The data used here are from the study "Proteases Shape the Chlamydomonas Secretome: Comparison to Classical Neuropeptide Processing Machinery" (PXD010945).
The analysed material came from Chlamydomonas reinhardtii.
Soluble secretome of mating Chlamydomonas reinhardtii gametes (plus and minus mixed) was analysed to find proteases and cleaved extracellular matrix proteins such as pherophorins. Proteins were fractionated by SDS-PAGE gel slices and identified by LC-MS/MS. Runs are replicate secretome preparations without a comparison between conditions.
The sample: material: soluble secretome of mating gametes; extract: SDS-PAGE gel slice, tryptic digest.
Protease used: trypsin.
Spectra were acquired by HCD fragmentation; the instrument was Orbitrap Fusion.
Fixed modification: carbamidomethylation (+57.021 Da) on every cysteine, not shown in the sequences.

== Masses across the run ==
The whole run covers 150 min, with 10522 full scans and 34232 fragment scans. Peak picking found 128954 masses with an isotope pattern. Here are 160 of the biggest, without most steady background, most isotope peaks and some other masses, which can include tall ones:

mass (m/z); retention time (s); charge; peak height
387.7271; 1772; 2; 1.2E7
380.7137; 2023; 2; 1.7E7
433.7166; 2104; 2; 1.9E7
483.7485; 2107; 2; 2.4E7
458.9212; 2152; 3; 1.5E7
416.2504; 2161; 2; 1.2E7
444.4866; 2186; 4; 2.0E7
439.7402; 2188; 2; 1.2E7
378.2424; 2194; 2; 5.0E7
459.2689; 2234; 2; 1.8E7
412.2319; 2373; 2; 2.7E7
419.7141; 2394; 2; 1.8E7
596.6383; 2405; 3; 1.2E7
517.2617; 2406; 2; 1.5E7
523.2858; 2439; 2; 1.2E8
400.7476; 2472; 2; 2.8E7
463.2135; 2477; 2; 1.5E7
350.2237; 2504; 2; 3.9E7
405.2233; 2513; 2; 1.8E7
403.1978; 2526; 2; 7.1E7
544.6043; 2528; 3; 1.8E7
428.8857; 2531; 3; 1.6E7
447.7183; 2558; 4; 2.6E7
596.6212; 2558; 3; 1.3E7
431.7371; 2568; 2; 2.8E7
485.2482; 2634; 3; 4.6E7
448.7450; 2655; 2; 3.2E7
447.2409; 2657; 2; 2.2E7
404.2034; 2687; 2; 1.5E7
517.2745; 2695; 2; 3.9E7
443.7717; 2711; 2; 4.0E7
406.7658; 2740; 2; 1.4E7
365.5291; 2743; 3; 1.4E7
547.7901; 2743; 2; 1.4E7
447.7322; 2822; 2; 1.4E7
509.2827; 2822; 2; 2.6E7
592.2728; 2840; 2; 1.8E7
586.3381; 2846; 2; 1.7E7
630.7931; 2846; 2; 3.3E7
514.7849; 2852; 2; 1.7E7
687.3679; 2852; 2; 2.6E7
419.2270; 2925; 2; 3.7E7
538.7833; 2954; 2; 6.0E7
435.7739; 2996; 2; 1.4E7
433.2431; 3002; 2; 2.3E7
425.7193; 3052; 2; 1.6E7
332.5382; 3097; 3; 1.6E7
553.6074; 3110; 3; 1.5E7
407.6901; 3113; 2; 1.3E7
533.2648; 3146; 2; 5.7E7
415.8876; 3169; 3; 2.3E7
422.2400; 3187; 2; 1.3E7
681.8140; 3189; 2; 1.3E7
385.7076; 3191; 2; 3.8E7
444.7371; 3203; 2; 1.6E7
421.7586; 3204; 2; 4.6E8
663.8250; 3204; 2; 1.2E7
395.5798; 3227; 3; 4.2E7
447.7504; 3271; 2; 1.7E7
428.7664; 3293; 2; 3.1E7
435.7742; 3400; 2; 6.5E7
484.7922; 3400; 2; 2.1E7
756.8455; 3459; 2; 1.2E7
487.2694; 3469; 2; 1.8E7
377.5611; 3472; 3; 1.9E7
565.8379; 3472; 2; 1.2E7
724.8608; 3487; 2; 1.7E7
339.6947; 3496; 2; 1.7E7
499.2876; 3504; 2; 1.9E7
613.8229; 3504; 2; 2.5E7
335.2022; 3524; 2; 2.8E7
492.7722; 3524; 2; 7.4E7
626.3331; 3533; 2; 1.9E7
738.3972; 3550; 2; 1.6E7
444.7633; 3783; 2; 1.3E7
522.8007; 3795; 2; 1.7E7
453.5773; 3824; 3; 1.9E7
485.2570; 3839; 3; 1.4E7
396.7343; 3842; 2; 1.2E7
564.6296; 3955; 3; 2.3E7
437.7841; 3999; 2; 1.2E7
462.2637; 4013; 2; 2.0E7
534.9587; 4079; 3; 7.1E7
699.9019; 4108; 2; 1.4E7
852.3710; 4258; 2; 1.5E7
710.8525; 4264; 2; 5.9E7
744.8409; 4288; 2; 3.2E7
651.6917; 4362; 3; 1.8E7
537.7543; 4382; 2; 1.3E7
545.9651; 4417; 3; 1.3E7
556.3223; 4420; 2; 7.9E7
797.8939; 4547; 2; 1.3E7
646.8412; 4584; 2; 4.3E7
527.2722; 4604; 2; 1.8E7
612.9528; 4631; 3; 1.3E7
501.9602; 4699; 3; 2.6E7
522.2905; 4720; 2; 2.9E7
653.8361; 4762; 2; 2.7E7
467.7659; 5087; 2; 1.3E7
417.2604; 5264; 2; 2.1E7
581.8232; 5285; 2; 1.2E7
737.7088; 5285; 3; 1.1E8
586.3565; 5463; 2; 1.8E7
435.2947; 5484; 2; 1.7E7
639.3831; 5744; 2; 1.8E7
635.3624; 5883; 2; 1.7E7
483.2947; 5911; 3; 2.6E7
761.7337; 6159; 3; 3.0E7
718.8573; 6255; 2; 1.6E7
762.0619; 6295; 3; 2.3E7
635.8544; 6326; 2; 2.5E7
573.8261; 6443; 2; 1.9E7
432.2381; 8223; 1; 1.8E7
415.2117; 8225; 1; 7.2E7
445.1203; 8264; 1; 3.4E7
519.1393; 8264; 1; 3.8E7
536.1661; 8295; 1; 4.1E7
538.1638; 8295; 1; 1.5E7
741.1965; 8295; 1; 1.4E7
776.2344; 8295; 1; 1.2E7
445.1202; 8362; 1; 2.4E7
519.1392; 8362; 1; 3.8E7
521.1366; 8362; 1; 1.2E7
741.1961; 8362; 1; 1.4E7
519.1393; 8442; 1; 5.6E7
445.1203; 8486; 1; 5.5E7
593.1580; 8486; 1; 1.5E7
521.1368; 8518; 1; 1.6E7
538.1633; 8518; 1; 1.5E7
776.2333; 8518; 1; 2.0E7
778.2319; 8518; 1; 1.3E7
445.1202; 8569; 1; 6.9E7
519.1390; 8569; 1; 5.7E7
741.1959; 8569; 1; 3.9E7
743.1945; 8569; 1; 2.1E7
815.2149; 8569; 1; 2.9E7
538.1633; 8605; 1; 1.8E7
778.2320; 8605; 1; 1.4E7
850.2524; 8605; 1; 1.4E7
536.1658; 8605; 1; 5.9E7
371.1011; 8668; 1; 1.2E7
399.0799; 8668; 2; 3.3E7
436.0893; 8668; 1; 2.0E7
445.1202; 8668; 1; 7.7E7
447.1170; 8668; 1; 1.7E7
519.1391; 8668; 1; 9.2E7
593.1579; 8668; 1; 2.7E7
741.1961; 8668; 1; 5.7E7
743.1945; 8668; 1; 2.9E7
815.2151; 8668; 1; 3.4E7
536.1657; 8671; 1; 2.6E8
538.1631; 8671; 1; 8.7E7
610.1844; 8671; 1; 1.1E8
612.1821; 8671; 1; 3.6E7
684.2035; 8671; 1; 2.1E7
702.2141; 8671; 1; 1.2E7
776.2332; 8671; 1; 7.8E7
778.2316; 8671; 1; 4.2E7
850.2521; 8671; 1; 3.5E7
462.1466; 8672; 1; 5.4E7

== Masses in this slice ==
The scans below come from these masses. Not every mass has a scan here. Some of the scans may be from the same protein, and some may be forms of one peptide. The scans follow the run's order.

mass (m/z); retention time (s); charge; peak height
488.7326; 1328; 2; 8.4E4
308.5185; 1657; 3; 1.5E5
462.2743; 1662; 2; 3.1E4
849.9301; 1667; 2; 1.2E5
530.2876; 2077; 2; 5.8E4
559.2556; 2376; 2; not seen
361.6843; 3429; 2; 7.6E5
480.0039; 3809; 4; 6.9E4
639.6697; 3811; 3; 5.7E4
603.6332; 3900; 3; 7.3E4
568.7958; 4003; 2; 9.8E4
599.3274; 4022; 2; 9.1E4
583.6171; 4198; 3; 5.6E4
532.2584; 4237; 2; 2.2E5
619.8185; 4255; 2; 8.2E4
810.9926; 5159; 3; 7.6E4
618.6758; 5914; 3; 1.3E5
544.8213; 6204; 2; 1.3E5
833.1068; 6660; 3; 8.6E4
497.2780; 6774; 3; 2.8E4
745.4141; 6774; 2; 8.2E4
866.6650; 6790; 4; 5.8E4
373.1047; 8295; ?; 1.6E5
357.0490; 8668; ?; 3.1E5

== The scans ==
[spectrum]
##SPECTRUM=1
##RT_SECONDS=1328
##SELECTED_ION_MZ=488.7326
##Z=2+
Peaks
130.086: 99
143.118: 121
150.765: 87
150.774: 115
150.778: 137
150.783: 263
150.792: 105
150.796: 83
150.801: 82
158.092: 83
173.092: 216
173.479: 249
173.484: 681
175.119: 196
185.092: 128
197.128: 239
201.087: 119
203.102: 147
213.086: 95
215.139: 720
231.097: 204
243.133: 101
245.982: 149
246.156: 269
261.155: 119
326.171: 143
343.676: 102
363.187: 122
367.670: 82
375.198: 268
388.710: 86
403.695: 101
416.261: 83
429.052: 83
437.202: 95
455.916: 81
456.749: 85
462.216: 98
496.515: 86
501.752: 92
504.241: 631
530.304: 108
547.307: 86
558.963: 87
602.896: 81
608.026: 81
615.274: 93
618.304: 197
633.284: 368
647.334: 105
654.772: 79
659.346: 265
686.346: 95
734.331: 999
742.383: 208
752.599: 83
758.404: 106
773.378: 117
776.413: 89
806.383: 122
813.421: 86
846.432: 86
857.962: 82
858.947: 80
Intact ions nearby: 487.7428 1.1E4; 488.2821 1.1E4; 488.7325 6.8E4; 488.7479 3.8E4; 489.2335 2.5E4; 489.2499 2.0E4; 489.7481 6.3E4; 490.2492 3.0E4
Candidate peptides: {"ELTEEEAR": 0.99}
Source protein: Outer dynein arm protein 1 (ODA1, A8JF70)
Labelled peaks: 158.092 y1-NH3+ | 175.119 y1+ | 215.139 a2+ | 243.133 b2+ | 246.156 y2+ | 326.171 b3-H2O+ | 367.670 y6++ | 375.198 y3+ | 504.241 y4+ | 615.274 y5-H2O+ | 633.284 y5+ | 734.331 y6+
Probable second peptide in the scan: VAM(+15.99)ENLQR, charge 2, m/z 488.75; its peaks: 416.261 y3+ | 530.304 y4+ | 659.346 y5+ | 806.383 y6+

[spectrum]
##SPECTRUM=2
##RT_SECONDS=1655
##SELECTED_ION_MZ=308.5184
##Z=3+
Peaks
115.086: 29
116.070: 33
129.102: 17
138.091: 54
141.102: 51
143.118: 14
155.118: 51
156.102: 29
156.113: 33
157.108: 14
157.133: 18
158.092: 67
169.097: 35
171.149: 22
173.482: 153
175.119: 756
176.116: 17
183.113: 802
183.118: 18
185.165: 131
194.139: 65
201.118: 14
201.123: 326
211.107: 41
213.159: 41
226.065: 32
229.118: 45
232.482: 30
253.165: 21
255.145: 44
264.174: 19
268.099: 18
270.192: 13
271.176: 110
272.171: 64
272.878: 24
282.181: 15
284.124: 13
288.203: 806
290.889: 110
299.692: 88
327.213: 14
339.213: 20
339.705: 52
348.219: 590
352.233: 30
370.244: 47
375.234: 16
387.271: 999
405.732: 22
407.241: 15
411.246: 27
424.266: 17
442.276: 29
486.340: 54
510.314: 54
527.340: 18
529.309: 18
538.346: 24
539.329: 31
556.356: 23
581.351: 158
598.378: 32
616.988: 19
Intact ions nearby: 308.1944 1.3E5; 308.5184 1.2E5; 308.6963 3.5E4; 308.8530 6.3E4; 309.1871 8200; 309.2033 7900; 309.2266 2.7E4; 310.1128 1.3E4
Candidate peptides: {"LDPAVRPR": 0.99}
Source protein: Flagellar associated protein (CHLRE_11g467531v5, A0A2K3D764)
Labelled peaks: 157.108 y1-H2O+ | 158.092 y1-NH3+ | 175.119 y1+ | 201.123 a2+ | 211.107 b2-H2O+ | 229.118 b2+ | 232.482 y6+++ | 255.145 y2-NH3+ | 264.174 y4++ | 272.171 y2+ | 284.124 internal DPA | 299.692 y5++ | 327.213 internal AVR | 339.705 y6-NH3++ | 348.219 y6++ | 405.732 y7++ | 411.246 y3-NH3+ | 424.266 internal PAVR | 510.314 y4-NH3+ | 527.340 y4+ | 581.351 y5-NH3+ | 598.378 y5+

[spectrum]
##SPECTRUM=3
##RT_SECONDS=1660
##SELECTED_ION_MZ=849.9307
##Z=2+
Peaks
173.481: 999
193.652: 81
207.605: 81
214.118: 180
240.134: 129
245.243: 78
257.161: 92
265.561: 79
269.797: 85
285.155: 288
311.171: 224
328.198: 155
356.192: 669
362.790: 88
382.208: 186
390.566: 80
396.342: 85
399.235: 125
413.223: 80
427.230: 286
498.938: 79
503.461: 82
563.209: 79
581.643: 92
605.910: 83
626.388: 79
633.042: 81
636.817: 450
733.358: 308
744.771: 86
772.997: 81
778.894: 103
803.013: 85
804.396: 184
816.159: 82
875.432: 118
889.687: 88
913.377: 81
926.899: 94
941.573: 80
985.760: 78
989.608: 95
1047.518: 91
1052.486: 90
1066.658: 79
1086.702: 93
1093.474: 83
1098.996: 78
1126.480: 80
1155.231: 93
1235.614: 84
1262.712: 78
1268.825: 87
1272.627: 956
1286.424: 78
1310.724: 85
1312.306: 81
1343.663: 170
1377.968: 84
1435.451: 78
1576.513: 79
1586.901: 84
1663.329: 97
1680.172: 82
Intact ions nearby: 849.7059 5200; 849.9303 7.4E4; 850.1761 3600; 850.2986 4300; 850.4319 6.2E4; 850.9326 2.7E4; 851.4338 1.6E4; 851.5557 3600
Candidate peptides: {"AAAAAAPQTAAAGGSAGTQR": 0.90}
Source protein: Flagellar associated protein (CHLRE_11g467531v5, A0A2K3D764)
Labelled peaks: 214.118 b3+ | 240.134 internal AAP | 257.161 a4+ | 285.155 b4+ | 311.171 internal AAAP | 328.198 a5+ | 356.192 b5+ | 399.235 a6+ | 427.230 b6+ | 636.817 y14++ | 733.358 y8+ | 778.894 y18++ | 804.396 y9+ | 875.432 y10+ | 1047.518 y12+ | 1272.627 y14+ | 1343.663 y15+

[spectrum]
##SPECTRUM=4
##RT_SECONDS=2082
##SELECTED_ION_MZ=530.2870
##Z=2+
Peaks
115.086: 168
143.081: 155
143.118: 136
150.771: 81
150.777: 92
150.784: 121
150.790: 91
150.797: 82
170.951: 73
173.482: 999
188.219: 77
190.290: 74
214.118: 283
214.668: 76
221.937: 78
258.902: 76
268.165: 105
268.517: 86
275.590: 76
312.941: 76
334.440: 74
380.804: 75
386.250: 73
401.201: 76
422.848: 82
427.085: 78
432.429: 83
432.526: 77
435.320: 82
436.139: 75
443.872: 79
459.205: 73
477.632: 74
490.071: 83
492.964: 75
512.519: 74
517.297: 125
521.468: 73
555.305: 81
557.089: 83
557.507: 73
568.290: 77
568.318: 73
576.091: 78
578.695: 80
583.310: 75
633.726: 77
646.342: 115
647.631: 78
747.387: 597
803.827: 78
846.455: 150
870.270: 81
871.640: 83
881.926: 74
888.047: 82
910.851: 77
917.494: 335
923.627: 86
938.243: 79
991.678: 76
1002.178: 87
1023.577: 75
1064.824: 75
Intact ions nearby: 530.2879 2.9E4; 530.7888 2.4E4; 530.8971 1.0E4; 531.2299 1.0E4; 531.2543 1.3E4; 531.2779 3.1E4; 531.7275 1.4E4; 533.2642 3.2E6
Candidate peptides: {"AAAVTEAVAEK": 0.99}
Source protein: NusG-like N-terminal domain-containing protein (CHLRE_06g284550v5, A0A2K3DPV0)
Labelled peaks: 115.086 a2+ | 143.081 b2+ | 214.118 b3+ | 401.201 internal AVTE | 517.297 y5+ | 646.342 y6+ | 747.387 y7+ | 846.455 y8+ | 917.494 y9+

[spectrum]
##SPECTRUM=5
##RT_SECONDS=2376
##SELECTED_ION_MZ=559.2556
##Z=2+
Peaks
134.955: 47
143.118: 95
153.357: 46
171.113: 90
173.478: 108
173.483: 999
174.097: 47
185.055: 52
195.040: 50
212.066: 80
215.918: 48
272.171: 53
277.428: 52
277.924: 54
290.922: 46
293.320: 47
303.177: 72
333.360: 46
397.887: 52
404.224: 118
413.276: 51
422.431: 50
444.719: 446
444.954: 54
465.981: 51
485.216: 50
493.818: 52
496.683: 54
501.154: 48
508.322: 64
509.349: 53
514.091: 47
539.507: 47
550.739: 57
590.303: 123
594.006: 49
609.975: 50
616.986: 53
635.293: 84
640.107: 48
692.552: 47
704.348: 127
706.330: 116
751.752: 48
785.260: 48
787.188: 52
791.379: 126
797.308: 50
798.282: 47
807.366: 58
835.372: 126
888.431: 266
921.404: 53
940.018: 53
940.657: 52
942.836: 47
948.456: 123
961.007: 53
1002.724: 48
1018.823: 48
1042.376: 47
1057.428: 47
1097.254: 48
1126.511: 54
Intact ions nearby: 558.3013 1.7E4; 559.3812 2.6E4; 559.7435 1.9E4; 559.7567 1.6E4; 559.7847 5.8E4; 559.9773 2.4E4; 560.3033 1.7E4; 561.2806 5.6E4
Candidate peptides: {"DNPSNWTAGR": 0.99}
Source protein: NusG-like N-terminal domain-containing protein (CHLRE_06g284550v5, A0A2K3DPV0)
Labelled peaks: 212.066 b2-H2O+ | 303.177 y3+ | 404.224 y4+ | 444.719 y8++ | 485.216 internal PSNW | 550.739 parent-NH3++ | 590.303 y5+ | 704.348 y6+ | 791.379 y7+ | 888.431 y8+
Probable second peptide in the scan: VALEACTQAR, charge 2, m/z 559.78; its peaks: 171.113 b2+ | 635.293 y5+ | 706.330 y6+ | 835.372 y7+ | 948.456 y8+

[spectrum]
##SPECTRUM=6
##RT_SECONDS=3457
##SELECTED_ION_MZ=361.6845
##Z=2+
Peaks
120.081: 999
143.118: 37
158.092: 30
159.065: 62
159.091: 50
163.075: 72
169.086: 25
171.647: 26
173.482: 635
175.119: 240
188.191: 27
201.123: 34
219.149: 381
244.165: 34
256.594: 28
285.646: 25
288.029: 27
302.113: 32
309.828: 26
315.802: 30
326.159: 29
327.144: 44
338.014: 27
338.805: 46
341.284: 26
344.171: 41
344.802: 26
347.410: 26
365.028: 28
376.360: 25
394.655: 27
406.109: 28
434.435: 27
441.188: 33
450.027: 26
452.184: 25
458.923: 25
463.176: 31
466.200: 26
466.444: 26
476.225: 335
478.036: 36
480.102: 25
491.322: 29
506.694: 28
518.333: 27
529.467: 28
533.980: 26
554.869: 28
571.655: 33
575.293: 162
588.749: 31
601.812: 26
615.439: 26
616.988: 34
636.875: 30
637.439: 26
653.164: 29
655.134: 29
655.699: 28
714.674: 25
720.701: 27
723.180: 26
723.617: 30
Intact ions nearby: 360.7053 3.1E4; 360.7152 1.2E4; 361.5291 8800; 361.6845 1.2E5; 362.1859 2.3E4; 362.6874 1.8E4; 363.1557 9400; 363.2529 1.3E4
Candidate peptides: unidentified

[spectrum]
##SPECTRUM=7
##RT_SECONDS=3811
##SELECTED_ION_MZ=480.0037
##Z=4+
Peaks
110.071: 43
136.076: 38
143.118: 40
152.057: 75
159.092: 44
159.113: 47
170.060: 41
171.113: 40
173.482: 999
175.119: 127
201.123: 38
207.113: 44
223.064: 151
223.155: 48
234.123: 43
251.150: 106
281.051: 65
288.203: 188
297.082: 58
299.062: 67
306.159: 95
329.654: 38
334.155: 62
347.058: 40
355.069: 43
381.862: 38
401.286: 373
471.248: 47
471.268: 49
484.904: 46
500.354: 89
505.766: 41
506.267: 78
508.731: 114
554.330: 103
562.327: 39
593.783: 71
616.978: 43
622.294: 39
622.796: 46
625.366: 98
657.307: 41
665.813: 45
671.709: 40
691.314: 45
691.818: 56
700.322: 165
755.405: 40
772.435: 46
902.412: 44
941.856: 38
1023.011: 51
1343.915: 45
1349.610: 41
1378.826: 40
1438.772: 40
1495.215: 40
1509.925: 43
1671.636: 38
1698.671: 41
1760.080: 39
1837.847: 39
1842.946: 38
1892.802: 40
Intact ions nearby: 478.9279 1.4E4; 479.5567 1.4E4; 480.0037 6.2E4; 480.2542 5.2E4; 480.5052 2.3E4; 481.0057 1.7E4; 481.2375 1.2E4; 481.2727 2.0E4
Candidate peptides: {"LHDGDQVHGGLGGSSVLLR": 0.99}
Source protein: non-specific serine/threonine protein kinase (CHLRE_06g306800v5, A0A2K3DRH0)
Labelled peaks: 110.071 imm(H) | 175.119 y1+ | 223.155 a2+ | 251.150 b2+ | 288.203 y2+ | 401.286 y3+ | 500.354 y4+ | 508.731 b10++ | 593.783 b12++ | 622.294 b13++ | 622.796 b13++ iso1 | 665.813 b14++ | 700.322 b15-H2O++ | 902.412 b8+

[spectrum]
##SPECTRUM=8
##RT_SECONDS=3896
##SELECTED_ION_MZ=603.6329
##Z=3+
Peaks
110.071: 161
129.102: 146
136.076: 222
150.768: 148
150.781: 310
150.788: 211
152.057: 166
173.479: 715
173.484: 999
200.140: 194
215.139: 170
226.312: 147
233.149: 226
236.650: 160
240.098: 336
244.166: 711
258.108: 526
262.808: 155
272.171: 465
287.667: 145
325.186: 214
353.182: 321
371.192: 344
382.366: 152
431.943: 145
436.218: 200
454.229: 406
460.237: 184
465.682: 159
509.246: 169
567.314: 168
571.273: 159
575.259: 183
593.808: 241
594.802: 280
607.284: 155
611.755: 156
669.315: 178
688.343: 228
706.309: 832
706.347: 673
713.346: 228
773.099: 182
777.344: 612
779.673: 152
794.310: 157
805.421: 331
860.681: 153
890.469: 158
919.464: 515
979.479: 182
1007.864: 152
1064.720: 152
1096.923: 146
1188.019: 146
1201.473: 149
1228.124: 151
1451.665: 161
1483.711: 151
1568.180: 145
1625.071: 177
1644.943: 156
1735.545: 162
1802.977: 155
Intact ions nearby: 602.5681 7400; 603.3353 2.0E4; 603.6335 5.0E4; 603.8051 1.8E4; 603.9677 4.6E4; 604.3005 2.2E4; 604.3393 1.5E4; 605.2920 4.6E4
Candidate peptides: {"IHPDGSVVNLAEAM(+15.99)DPK": 0.90}
Source protein: Sulfatase N-terminal domain-containing protein (CHLRE_04g226050v5, A0A2K3DUM3)
Labelled peaks: 110.071 imm(H) | 129.102 y1-H2O+ | 244.166 y2+ | 460.237 b9++ | 607.284 b6+ | 688.343 b7-H2O+ | 706.309 y6+ | 706.347 b7+ | 713.346 y7-CH4SO+ | 777.344 y7+ | 805.421 b8+ | 919.464 b9+

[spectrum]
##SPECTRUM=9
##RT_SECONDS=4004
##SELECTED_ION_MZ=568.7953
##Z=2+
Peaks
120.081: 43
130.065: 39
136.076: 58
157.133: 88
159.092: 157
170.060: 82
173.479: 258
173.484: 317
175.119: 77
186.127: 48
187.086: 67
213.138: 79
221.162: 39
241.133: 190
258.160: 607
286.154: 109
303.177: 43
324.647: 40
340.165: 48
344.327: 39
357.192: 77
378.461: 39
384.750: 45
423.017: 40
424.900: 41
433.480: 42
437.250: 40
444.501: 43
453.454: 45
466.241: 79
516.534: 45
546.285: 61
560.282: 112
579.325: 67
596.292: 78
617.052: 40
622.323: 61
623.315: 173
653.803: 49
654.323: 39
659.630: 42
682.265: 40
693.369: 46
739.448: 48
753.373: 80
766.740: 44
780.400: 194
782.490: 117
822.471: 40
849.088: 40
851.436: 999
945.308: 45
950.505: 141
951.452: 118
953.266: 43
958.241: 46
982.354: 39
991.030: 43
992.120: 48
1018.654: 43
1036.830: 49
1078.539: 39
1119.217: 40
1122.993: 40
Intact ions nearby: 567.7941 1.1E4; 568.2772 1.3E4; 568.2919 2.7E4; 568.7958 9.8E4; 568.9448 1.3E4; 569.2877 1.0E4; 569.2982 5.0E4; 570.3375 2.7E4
Candidate peptides: {"WVASNLYAGR": 0.99}
Source protein: Flagellar associated protein (CHLRE_11g467531v5, A0A2K3D764)
Labelled peaks: 136.076 imm(Y) | 159.092 imm(W) | 175.119 y1+ | 258.160 a2+ | 286.154 b2+ | 303.177 y3+ | 357.192 b3+ | 466.241 y4+ | 560.282 parent-NH3++ | 579.325 y5+ | 654.323 b6-NH3+ | 693.369 y6+ | 780.400 y7+ | 851.436 y8+ | 950.505 y9+

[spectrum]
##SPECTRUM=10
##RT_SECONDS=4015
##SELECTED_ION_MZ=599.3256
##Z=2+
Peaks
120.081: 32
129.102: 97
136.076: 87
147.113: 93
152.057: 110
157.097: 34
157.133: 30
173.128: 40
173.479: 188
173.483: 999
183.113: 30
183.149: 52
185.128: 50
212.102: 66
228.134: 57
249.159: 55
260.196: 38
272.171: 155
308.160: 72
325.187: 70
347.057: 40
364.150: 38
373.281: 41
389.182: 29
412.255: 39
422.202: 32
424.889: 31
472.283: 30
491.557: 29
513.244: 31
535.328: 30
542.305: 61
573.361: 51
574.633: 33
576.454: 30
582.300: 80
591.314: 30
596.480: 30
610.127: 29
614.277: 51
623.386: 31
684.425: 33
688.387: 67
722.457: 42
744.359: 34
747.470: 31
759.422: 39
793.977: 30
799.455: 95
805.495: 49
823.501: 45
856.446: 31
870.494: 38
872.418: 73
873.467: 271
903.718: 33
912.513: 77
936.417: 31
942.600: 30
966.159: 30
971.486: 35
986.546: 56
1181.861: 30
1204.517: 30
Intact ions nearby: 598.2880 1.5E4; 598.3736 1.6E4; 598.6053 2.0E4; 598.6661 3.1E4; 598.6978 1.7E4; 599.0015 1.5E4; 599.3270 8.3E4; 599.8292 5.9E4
Candidate peptides: {"NPINADAELIK": 0.99}
Source protein: Uncharacterized protein (CHLRE_17g702200v5, A0A2K3CP02)
Labelled peaks: 129.102 y1-H2O+ | 147.113 y1+ | 212.102 b2+ | 260.196 y2+ | 308.160 b3-NH3+ | 325.187 b3+ | 373.281 y3+ | 422.202 b4-NH3+ | 542.305 y10++ | 573.361 y5+ | 688.387 y6+ | 759.422 y7+ | 856.446 y8-NH3+ | 873.467 y8+ | 986.546 y9+

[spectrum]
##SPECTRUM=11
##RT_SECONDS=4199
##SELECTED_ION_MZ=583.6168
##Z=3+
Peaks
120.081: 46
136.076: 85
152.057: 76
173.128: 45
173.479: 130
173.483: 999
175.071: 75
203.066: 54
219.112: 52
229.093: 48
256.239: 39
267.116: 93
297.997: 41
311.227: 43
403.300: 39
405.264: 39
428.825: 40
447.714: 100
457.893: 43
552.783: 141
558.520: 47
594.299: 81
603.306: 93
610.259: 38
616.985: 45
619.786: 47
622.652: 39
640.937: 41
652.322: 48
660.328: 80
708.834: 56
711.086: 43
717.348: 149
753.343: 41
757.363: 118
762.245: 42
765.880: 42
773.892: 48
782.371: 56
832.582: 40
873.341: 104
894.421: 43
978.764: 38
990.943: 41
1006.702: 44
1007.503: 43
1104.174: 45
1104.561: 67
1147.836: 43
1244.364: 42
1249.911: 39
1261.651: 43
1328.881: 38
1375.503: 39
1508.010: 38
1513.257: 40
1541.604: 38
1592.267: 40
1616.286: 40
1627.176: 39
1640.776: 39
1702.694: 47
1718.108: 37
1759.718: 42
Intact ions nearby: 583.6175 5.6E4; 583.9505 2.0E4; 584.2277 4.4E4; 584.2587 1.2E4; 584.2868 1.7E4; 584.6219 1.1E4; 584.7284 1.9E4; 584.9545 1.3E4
Candidate peptides: {"DSLNNTPLHYAAGYGR": 0.99}
Source protein: Uncharacterized protein (CHLRE_17g702200v5, A0A2K3CP02)
Labelled peaks: 136.076 imm(Y) | 175.071 a2+ | 203.066 b2+ | 447.714 y8++ | 552.783 y10++ | 594.299 y6+ | 603.306 y11++ | 660.328 y12++ | 708.834 y13-NH3++ | 717.348 y13++ | 757.363 y7+ | 773.892 y14++ | 894.421 y8+ | 1007.503 y9+ | 1104.561 y10+

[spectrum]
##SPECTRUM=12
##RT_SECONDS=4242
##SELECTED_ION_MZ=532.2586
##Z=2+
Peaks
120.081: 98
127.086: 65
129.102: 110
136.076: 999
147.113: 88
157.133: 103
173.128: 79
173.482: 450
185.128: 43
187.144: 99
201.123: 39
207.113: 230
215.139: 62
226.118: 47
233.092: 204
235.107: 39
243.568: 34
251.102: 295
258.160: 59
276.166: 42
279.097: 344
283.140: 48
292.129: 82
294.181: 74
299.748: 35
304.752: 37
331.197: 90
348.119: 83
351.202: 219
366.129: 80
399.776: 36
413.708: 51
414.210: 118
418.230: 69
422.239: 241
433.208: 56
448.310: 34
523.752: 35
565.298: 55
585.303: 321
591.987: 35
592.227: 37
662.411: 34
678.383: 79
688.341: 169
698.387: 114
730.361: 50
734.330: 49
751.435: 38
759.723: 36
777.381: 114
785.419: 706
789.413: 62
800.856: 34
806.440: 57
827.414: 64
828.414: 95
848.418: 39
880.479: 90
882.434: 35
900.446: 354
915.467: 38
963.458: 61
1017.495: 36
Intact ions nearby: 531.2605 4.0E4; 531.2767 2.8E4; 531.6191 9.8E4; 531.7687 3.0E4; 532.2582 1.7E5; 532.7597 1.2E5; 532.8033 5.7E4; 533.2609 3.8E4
Candidate peptides: {"YDSLYAGFK": 0.99}
Source protein: Sulfatase N-terminal domain-containing protein (CHLRE_04g226050v5, A0A2K3DUM3)
Labelled peaks: 120.081 imm(F) | 129.102 y1-H2O+ | 136.076 imm(Y) | 147.113 y1+ | 173.128 internal SL-CO | 201.123 internal SL | 207.113 internal YA-CO | 235.107 internal YA | 251.102 a2+ | 279.097 b2+ | 292.129 internal YAG | 294.181 y2+ | 348.119 b3-H2O+ | 351.202 y3+ | 366.129 b3+ | 422.239 y4+ | 585.303 y5+ | 698.387 y6+ | 785.419 y7+ | 882.434 y8-H2O+ | 900.446 y8+

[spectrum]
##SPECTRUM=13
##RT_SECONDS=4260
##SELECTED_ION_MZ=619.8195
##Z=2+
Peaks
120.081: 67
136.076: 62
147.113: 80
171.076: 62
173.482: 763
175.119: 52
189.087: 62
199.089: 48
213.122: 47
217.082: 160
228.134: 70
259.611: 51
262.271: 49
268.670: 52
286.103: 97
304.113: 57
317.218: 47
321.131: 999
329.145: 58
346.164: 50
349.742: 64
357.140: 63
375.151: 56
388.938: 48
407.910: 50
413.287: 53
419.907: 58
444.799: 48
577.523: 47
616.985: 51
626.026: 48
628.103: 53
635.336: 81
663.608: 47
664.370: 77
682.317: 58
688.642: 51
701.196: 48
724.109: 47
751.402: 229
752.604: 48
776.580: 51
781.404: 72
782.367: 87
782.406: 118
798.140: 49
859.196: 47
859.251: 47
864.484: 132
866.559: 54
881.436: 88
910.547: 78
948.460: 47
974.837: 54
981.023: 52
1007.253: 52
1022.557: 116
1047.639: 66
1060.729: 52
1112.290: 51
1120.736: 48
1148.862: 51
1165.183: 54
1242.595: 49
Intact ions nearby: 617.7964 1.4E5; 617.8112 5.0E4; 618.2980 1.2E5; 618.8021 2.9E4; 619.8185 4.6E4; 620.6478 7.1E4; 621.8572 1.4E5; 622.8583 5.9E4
Candidate peptides: {"TDSALSMTTALK": 0.99}
Source protein: Outer dynein arm protein 1 (ODA1, A8JF70)
Labelled peaks: 147.113 y1+ | 189.087 a2+ | 217.082 b2+ | 286.103 b3-H2O+ | 304.113 b3+ | 357.140 b4-H2O+ | 375.151 b4+ | 664.370 y6+ | 751.402 y7+ | 864.484 y8+ | 1022.557 y10+

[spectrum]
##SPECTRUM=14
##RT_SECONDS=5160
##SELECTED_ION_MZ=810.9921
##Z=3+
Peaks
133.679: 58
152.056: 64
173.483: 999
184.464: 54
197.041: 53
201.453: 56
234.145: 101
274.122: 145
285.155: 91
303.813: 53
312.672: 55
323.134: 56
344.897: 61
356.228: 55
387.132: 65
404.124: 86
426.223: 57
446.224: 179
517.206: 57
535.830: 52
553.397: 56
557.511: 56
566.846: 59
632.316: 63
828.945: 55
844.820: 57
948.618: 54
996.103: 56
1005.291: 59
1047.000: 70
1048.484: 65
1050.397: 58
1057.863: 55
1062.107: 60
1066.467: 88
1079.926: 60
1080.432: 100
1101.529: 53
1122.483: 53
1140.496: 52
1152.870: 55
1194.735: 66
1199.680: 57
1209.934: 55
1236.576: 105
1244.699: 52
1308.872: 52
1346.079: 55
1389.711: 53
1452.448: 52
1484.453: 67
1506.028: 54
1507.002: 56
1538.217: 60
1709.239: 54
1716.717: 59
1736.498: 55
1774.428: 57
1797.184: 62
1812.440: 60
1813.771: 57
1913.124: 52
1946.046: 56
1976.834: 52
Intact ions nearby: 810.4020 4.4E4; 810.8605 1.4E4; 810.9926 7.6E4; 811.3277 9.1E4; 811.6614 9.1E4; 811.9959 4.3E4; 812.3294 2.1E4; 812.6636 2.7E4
Candidate peptides: unassigned

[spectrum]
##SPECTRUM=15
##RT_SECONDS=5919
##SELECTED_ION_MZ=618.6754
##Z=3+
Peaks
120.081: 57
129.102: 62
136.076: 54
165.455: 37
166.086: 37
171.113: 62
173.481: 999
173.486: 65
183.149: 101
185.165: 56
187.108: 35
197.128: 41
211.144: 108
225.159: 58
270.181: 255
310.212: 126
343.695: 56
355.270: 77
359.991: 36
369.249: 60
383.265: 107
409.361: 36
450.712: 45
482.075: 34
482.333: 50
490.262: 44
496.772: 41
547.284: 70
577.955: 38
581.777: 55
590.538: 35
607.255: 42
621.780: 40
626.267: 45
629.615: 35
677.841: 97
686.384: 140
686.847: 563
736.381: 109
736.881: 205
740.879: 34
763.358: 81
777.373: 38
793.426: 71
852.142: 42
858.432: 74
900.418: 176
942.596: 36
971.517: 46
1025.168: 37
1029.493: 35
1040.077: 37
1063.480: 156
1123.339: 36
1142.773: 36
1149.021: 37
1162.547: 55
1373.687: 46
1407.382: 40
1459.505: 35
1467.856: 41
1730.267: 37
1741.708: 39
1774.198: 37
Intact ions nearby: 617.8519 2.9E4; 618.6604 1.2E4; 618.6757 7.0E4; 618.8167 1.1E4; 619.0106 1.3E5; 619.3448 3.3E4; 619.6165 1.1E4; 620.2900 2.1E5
Candidate peptides: {"LGVLVPLVYHTDVESGR": 0.99}
Source protein: non-specific serine/threonine protein kinase (CHLRE_06g306800v5, A0A2K3DRH0)
Labelled peaks: 136.076 imm(Y) | 171.113 b2+ | 270.181 b3+ | 310.212 internal LVP | 355.270 a4+ | 369.249 internal GVLV | 383.265 b4+ | 450.712 y8++ | 482.333 b5+ | 547.284 y5+ | 581.777 y10++ | 677.841 y12-H2O++ | 686.847 y12++ | 736.381 y13++ | 763.358 y7+ | 900.418 y8+ | 1063.480 y9+ | 1162.547 y10+

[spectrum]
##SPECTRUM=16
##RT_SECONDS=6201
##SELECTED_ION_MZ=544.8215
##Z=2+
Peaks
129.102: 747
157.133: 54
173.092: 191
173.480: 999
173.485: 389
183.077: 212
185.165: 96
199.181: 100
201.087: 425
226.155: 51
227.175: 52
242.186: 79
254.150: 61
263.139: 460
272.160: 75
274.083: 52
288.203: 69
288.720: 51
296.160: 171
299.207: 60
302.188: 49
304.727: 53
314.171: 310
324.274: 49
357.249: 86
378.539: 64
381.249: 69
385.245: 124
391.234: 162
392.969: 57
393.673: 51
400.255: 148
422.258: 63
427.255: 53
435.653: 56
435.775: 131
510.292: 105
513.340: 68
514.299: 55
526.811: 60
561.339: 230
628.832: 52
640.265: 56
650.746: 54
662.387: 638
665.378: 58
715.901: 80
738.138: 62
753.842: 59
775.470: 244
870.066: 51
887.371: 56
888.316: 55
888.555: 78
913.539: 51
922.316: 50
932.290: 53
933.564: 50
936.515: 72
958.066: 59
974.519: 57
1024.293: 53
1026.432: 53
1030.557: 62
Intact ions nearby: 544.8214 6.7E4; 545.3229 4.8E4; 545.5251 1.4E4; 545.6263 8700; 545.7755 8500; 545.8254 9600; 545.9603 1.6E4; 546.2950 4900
Candidate peptides: {"EALLTGLKPF": 0.99}
Source protein: Flagellar associated protein (CHLRE_11g467531v5, A0A2K3D764)
Labelled peaks: 173.092 a2+ | 183.077 b2-H2O+ | 201.087 b2+ | 254.150 internal LTG-H2O | 263.139 y2+ | 272.160 internal LTG | 296.160 b3-H2O+ | 299.207 internal GLK | 314.171 b3+ | 385.245 internal LLTG | 391.234 y3+ | 400.255 internal TGLK | 427.255 b4+ | 435.775 y8-H2O++ | 510.292 b5-H2O+ | 561.339 y5+ | 662.387 y6+ | 775.470 y7+ | 888.555 y8+

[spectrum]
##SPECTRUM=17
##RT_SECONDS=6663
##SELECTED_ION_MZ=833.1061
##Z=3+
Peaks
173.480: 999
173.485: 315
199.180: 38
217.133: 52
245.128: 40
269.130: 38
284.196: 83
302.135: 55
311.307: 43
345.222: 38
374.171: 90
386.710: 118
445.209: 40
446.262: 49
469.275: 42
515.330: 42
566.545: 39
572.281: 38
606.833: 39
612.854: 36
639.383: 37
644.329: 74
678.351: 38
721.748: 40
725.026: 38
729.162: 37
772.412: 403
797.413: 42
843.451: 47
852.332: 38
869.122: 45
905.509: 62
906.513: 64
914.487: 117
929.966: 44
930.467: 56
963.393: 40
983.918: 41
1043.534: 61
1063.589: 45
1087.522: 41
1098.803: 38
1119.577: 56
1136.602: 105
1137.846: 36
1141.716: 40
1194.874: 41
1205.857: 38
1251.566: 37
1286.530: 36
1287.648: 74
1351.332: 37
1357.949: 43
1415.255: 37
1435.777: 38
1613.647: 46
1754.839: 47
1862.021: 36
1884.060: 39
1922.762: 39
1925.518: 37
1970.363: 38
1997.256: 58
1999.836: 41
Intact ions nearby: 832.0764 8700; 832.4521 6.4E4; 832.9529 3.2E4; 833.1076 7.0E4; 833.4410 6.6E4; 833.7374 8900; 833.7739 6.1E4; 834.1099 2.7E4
Candidate peptides: {"GLLINQPAAGQFPFEAAPCVAAVR": 0.90}
Source protein: Flagellar associated protein (CHLRE_11g467531v5, A0A2K3D764)
Labelled peaks: 284.196 b3+ | 345.222 y3+ | 374.171 internal PFE | 386.710 y7++ | 445.209 internal PFEA | 469.275 internal LINQ | 515.330 y5+ | 572.281 internal PAAGQF | 639.383 b6+ | 644.329 y12++ | 772.412 y7+ | 843.451 y8+ | 914.487 y9+ | 929.966 y18++ | 930.467 y18++ iso1 | 1043.534 y10+ | 1063.589 b11+ | 1287.648 y12+

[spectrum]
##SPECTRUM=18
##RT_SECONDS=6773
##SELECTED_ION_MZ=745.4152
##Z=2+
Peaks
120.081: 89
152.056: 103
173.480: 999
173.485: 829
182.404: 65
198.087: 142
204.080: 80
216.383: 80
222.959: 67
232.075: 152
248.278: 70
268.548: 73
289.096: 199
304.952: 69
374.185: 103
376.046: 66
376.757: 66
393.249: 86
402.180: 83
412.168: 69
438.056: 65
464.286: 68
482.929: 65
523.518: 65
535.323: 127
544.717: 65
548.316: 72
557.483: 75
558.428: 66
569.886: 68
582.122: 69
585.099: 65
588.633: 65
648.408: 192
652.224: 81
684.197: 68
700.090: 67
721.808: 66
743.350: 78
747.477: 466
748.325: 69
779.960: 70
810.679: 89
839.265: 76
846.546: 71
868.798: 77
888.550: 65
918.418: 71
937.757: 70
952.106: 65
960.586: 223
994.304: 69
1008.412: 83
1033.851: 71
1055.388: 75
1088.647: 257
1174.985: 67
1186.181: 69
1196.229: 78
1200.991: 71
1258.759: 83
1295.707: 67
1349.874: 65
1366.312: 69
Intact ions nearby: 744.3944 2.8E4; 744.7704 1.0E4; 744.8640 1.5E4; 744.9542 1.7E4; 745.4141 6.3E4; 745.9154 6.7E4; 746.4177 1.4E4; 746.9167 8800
Candidate peptides: {"ACGLQNVVLAAFVK": 0.99}
Source protein: Flagellar associated protein (CHLRE_11g467531v5, A0A2K3D764)
Labelled peaks: 120.081 imm(F) | 204.080 a2+ | 232.075 b2+ | 289.096 b3+ | 374.185 a4+ | 393.249 y3+ | 402.180 b4+ | 464.286 y4+ | 535.323 y5+ | 648.408 y6+ | 743.350 b7+ | 747.477 y7+ | 846.546 y8+ | 960.586 y9+ | 1088.647 y10+ | 1258.759 y12+

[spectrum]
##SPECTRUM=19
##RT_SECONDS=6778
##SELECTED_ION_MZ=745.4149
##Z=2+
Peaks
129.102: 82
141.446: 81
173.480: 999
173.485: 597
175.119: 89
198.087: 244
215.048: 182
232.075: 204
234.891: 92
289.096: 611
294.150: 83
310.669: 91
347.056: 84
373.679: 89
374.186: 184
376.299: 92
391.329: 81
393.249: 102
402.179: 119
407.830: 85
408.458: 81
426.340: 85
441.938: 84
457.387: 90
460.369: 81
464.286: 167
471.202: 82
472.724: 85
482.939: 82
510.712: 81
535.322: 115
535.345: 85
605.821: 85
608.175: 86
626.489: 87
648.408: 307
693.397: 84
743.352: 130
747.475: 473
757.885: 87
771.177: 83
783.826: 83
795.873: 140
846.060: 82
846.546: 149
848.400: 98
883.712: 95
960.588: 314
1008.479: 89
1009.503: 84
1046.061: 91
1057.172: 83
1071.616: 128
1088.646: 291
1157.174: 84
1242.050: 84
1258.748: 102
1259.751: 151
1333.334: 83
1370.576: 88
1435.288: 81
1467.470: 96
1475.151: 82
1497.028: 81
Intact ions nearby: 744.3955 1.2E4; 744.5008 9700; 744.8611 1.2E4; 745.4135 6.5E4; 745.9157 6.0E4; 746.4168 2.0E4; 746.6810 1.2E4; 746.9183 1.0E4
Same precursor as scan 18 and at about the same time. The peaks in common include that scan's y4+, y5+, y6+, y7+, y8+, y9+, y10+ and y12+.
Candidate peptides: {"ACGLQNVVLAAFVK": 0.99}
Source protein: Flagellar associated protein (CHLRE_11g467531v5, A0A2K3D764)
Labelled peaks: 129.102 y1-H2O+ | 232.075 b2+ | 289.096 b3+ | 374.186 a4+ | 393.249 y3+ | 402.179 b4+ | 464.286 y4+ | 535.322 y5+ | 648.408 y6+ | 743.352 b7+ | 747.475 y7+ | 846.546 y8+ | 960.588 y9+ | 1009.503 b10-NH3+ | 1071.616 y10-NH3+ | 1088.646 y10+ | 1258.748 y12+ | 1259.751 y12+ iso1

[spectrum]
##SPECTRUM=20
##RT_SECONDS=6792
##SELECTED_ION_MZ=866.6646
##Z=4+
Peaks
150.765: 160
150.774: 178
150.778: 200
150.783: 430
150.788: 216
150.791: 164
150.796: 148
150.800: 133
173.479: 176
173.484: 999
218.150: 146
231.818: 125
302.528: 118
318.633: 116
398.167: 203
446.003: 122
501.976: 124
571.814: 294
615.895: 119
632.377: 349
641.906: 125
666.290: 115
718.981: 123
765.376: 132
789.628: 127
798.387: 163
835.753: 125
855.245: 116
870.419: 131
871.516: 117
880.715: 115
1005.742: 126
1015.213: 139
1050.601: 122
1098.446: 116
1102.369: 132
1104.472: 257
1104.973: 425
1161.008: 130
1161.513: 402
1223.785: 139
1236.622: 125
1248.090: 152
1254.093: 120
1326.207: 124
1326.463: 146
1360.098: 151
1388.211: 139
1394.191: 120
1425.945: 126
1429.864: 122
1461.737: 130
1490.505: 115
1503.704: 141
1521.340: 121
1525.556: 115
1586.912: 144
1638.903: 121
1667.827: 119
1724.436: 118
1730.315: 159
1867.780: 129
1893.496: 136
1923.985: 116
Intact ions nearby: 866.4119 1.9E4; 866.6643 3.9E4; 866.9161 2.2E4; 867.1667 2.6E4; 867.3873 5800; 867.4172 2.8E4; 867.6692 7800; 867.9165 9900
Candidate peptides: {"LIDEHCFAFSELYDAHGSDLPGQDLPFGLAK via the M+1 peak": 0.35}
Source protein: Flagellar associated protein (CHLRE_11g467531v5, A0A2K3D764), if the peptide is right
Labelled peaks: 218.150 y2+ | 571.814 y11++ | 632.377 y6+ | 666.290 b11-H2O++ | 1104.472 b19++ | 1104.973 b19++ iso1 | 1161.008 b20++ | 1161.513 b20++ iso1

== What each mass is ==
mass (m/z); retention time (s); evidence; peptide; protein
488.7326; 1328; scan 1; ELTEEEAR; ODA1
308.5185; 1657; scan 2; LDPAVRPR; Flagellar associated protein (A0A2K3D764)
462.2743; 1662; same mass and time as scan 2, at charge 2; LDPAVRPR; Flagellar associated protein (A0A2K3D764)
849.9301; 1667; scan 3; AAAAAAPQTAAAGGSAGTQR; Flagellar associated protein (A0A2K3D764)
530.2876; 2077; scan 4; AAAVTEAVAEK; NusG-like N-terminal domain-containing protein (A0A2K3DPV0)
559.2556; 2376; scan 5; DNPSNWTAGR; NusG-like N-terminal domain-containing protein (A0A2K3DPV0)
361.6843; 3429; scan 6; unknown; -
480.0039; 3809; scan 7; LHDGDQVHGGLGGSSVLLR; non-specific serine/threonine protein kinase (A0A2K3DRH0)
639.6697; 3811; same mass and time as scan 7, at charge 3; LHDGDQVHGGLGGSSVLLR; non-specific serine/threonine protein kinase (A0A2K3DRH0)
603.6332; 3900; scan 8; IHPDGSVVNLAEAM(+15.99)DPK; Sulfatase N-terminal domain-containing protein (A0A2K3DUM3)
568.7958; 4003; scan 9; WVASNLYAGR; Flagellar associated protein (A0A2K3D764)
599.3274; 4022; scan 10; NPINADAELIK; Uncharacterized protein (A0A2K3CP02)
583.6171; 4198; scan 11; DSLNNTPLHYAAGYGR; Uncharacterized protein (A0A2K3CP02)
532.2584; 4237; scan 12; YDSLYAGFK; Sulfatase N-terminal domain-containing protein (A0A2K3DUM3)
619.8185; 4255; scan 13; TDSALSMTTALK; ODA1
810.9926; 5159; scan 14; unknown; -
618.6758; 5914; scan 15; LGVLVPLVYHTDVESGR; non-specific serine/threonine protein kinase (A0A2K3DRH0)
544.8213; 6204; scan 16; EALLTGLKPF; Flagellar associated protein (A0A2K3D764)
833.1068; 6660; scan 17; GLLINQPAAGQFPFEAAPCVAAVR; Flagellar associated protein (A0A2K3D764)
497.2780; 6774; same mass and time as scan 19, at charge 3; ACGLQNVVLAAFVK; Flagellar associated protein (A0A2K3D764)
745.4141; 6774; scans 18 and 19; ACGLQNVVLAAFVK; Flagellar associated protein (A0A2K3D764)
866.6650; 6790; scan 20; LIDEHCFAFSELYDAHGSDLPGQDLPFGLAK via the M+1 peak (only a guess); Flagellar associated protein (A0A2K3D764), if the peptide is right
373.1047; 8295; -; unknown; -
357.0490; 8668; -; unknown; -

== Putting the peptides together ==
- Scans 1 and 13: 2 peptides of Outer dynein arm protein 1 (ODA1, A8JF70). These scans cover residues 374-381 and 396-407 of its 552 residues.
- Scans 2, 3, 9, 16, 17, 18 and 19: 6 peptides of Flagellar associated protein (CHLRE_11g467531v5, A0A2K3D764). These scans cover residues 57-66, 95-108, 195-204, 238-269 and 367-386 of its 421 residues. Scan 20 may belong here too.
- Scans 4 and 5: 2 peptides of NusG-like N-terminal domain-containing protein (CHLRE_06g284550v5, A0A2K3DPV0). These scans cover residues 255-265 and 486-495 of its 1093 residues.
- Scans 7 and 15: 2 peptides of non-specific serine/threonine protein kinase (CHLRE_06g306800v5, A0A2K3DRH0). These scans cover residues 7-23 and 81-99 of its 240 residues.
- Scans 8 and 12: 2 peptides of Sulfatase N-terminal domain-containing protein (CHLRE_04g226050v5, A0A2K3DUM3). These scans cover residues 643-668 of its 734 residues.
- Scans 10 and 11: 2 peptides of Uncharacterized protein (CHLRE_17g702200v5, A0A2K3CP02). These scans cover residues 227-242 and 276-286 of its 290 residues.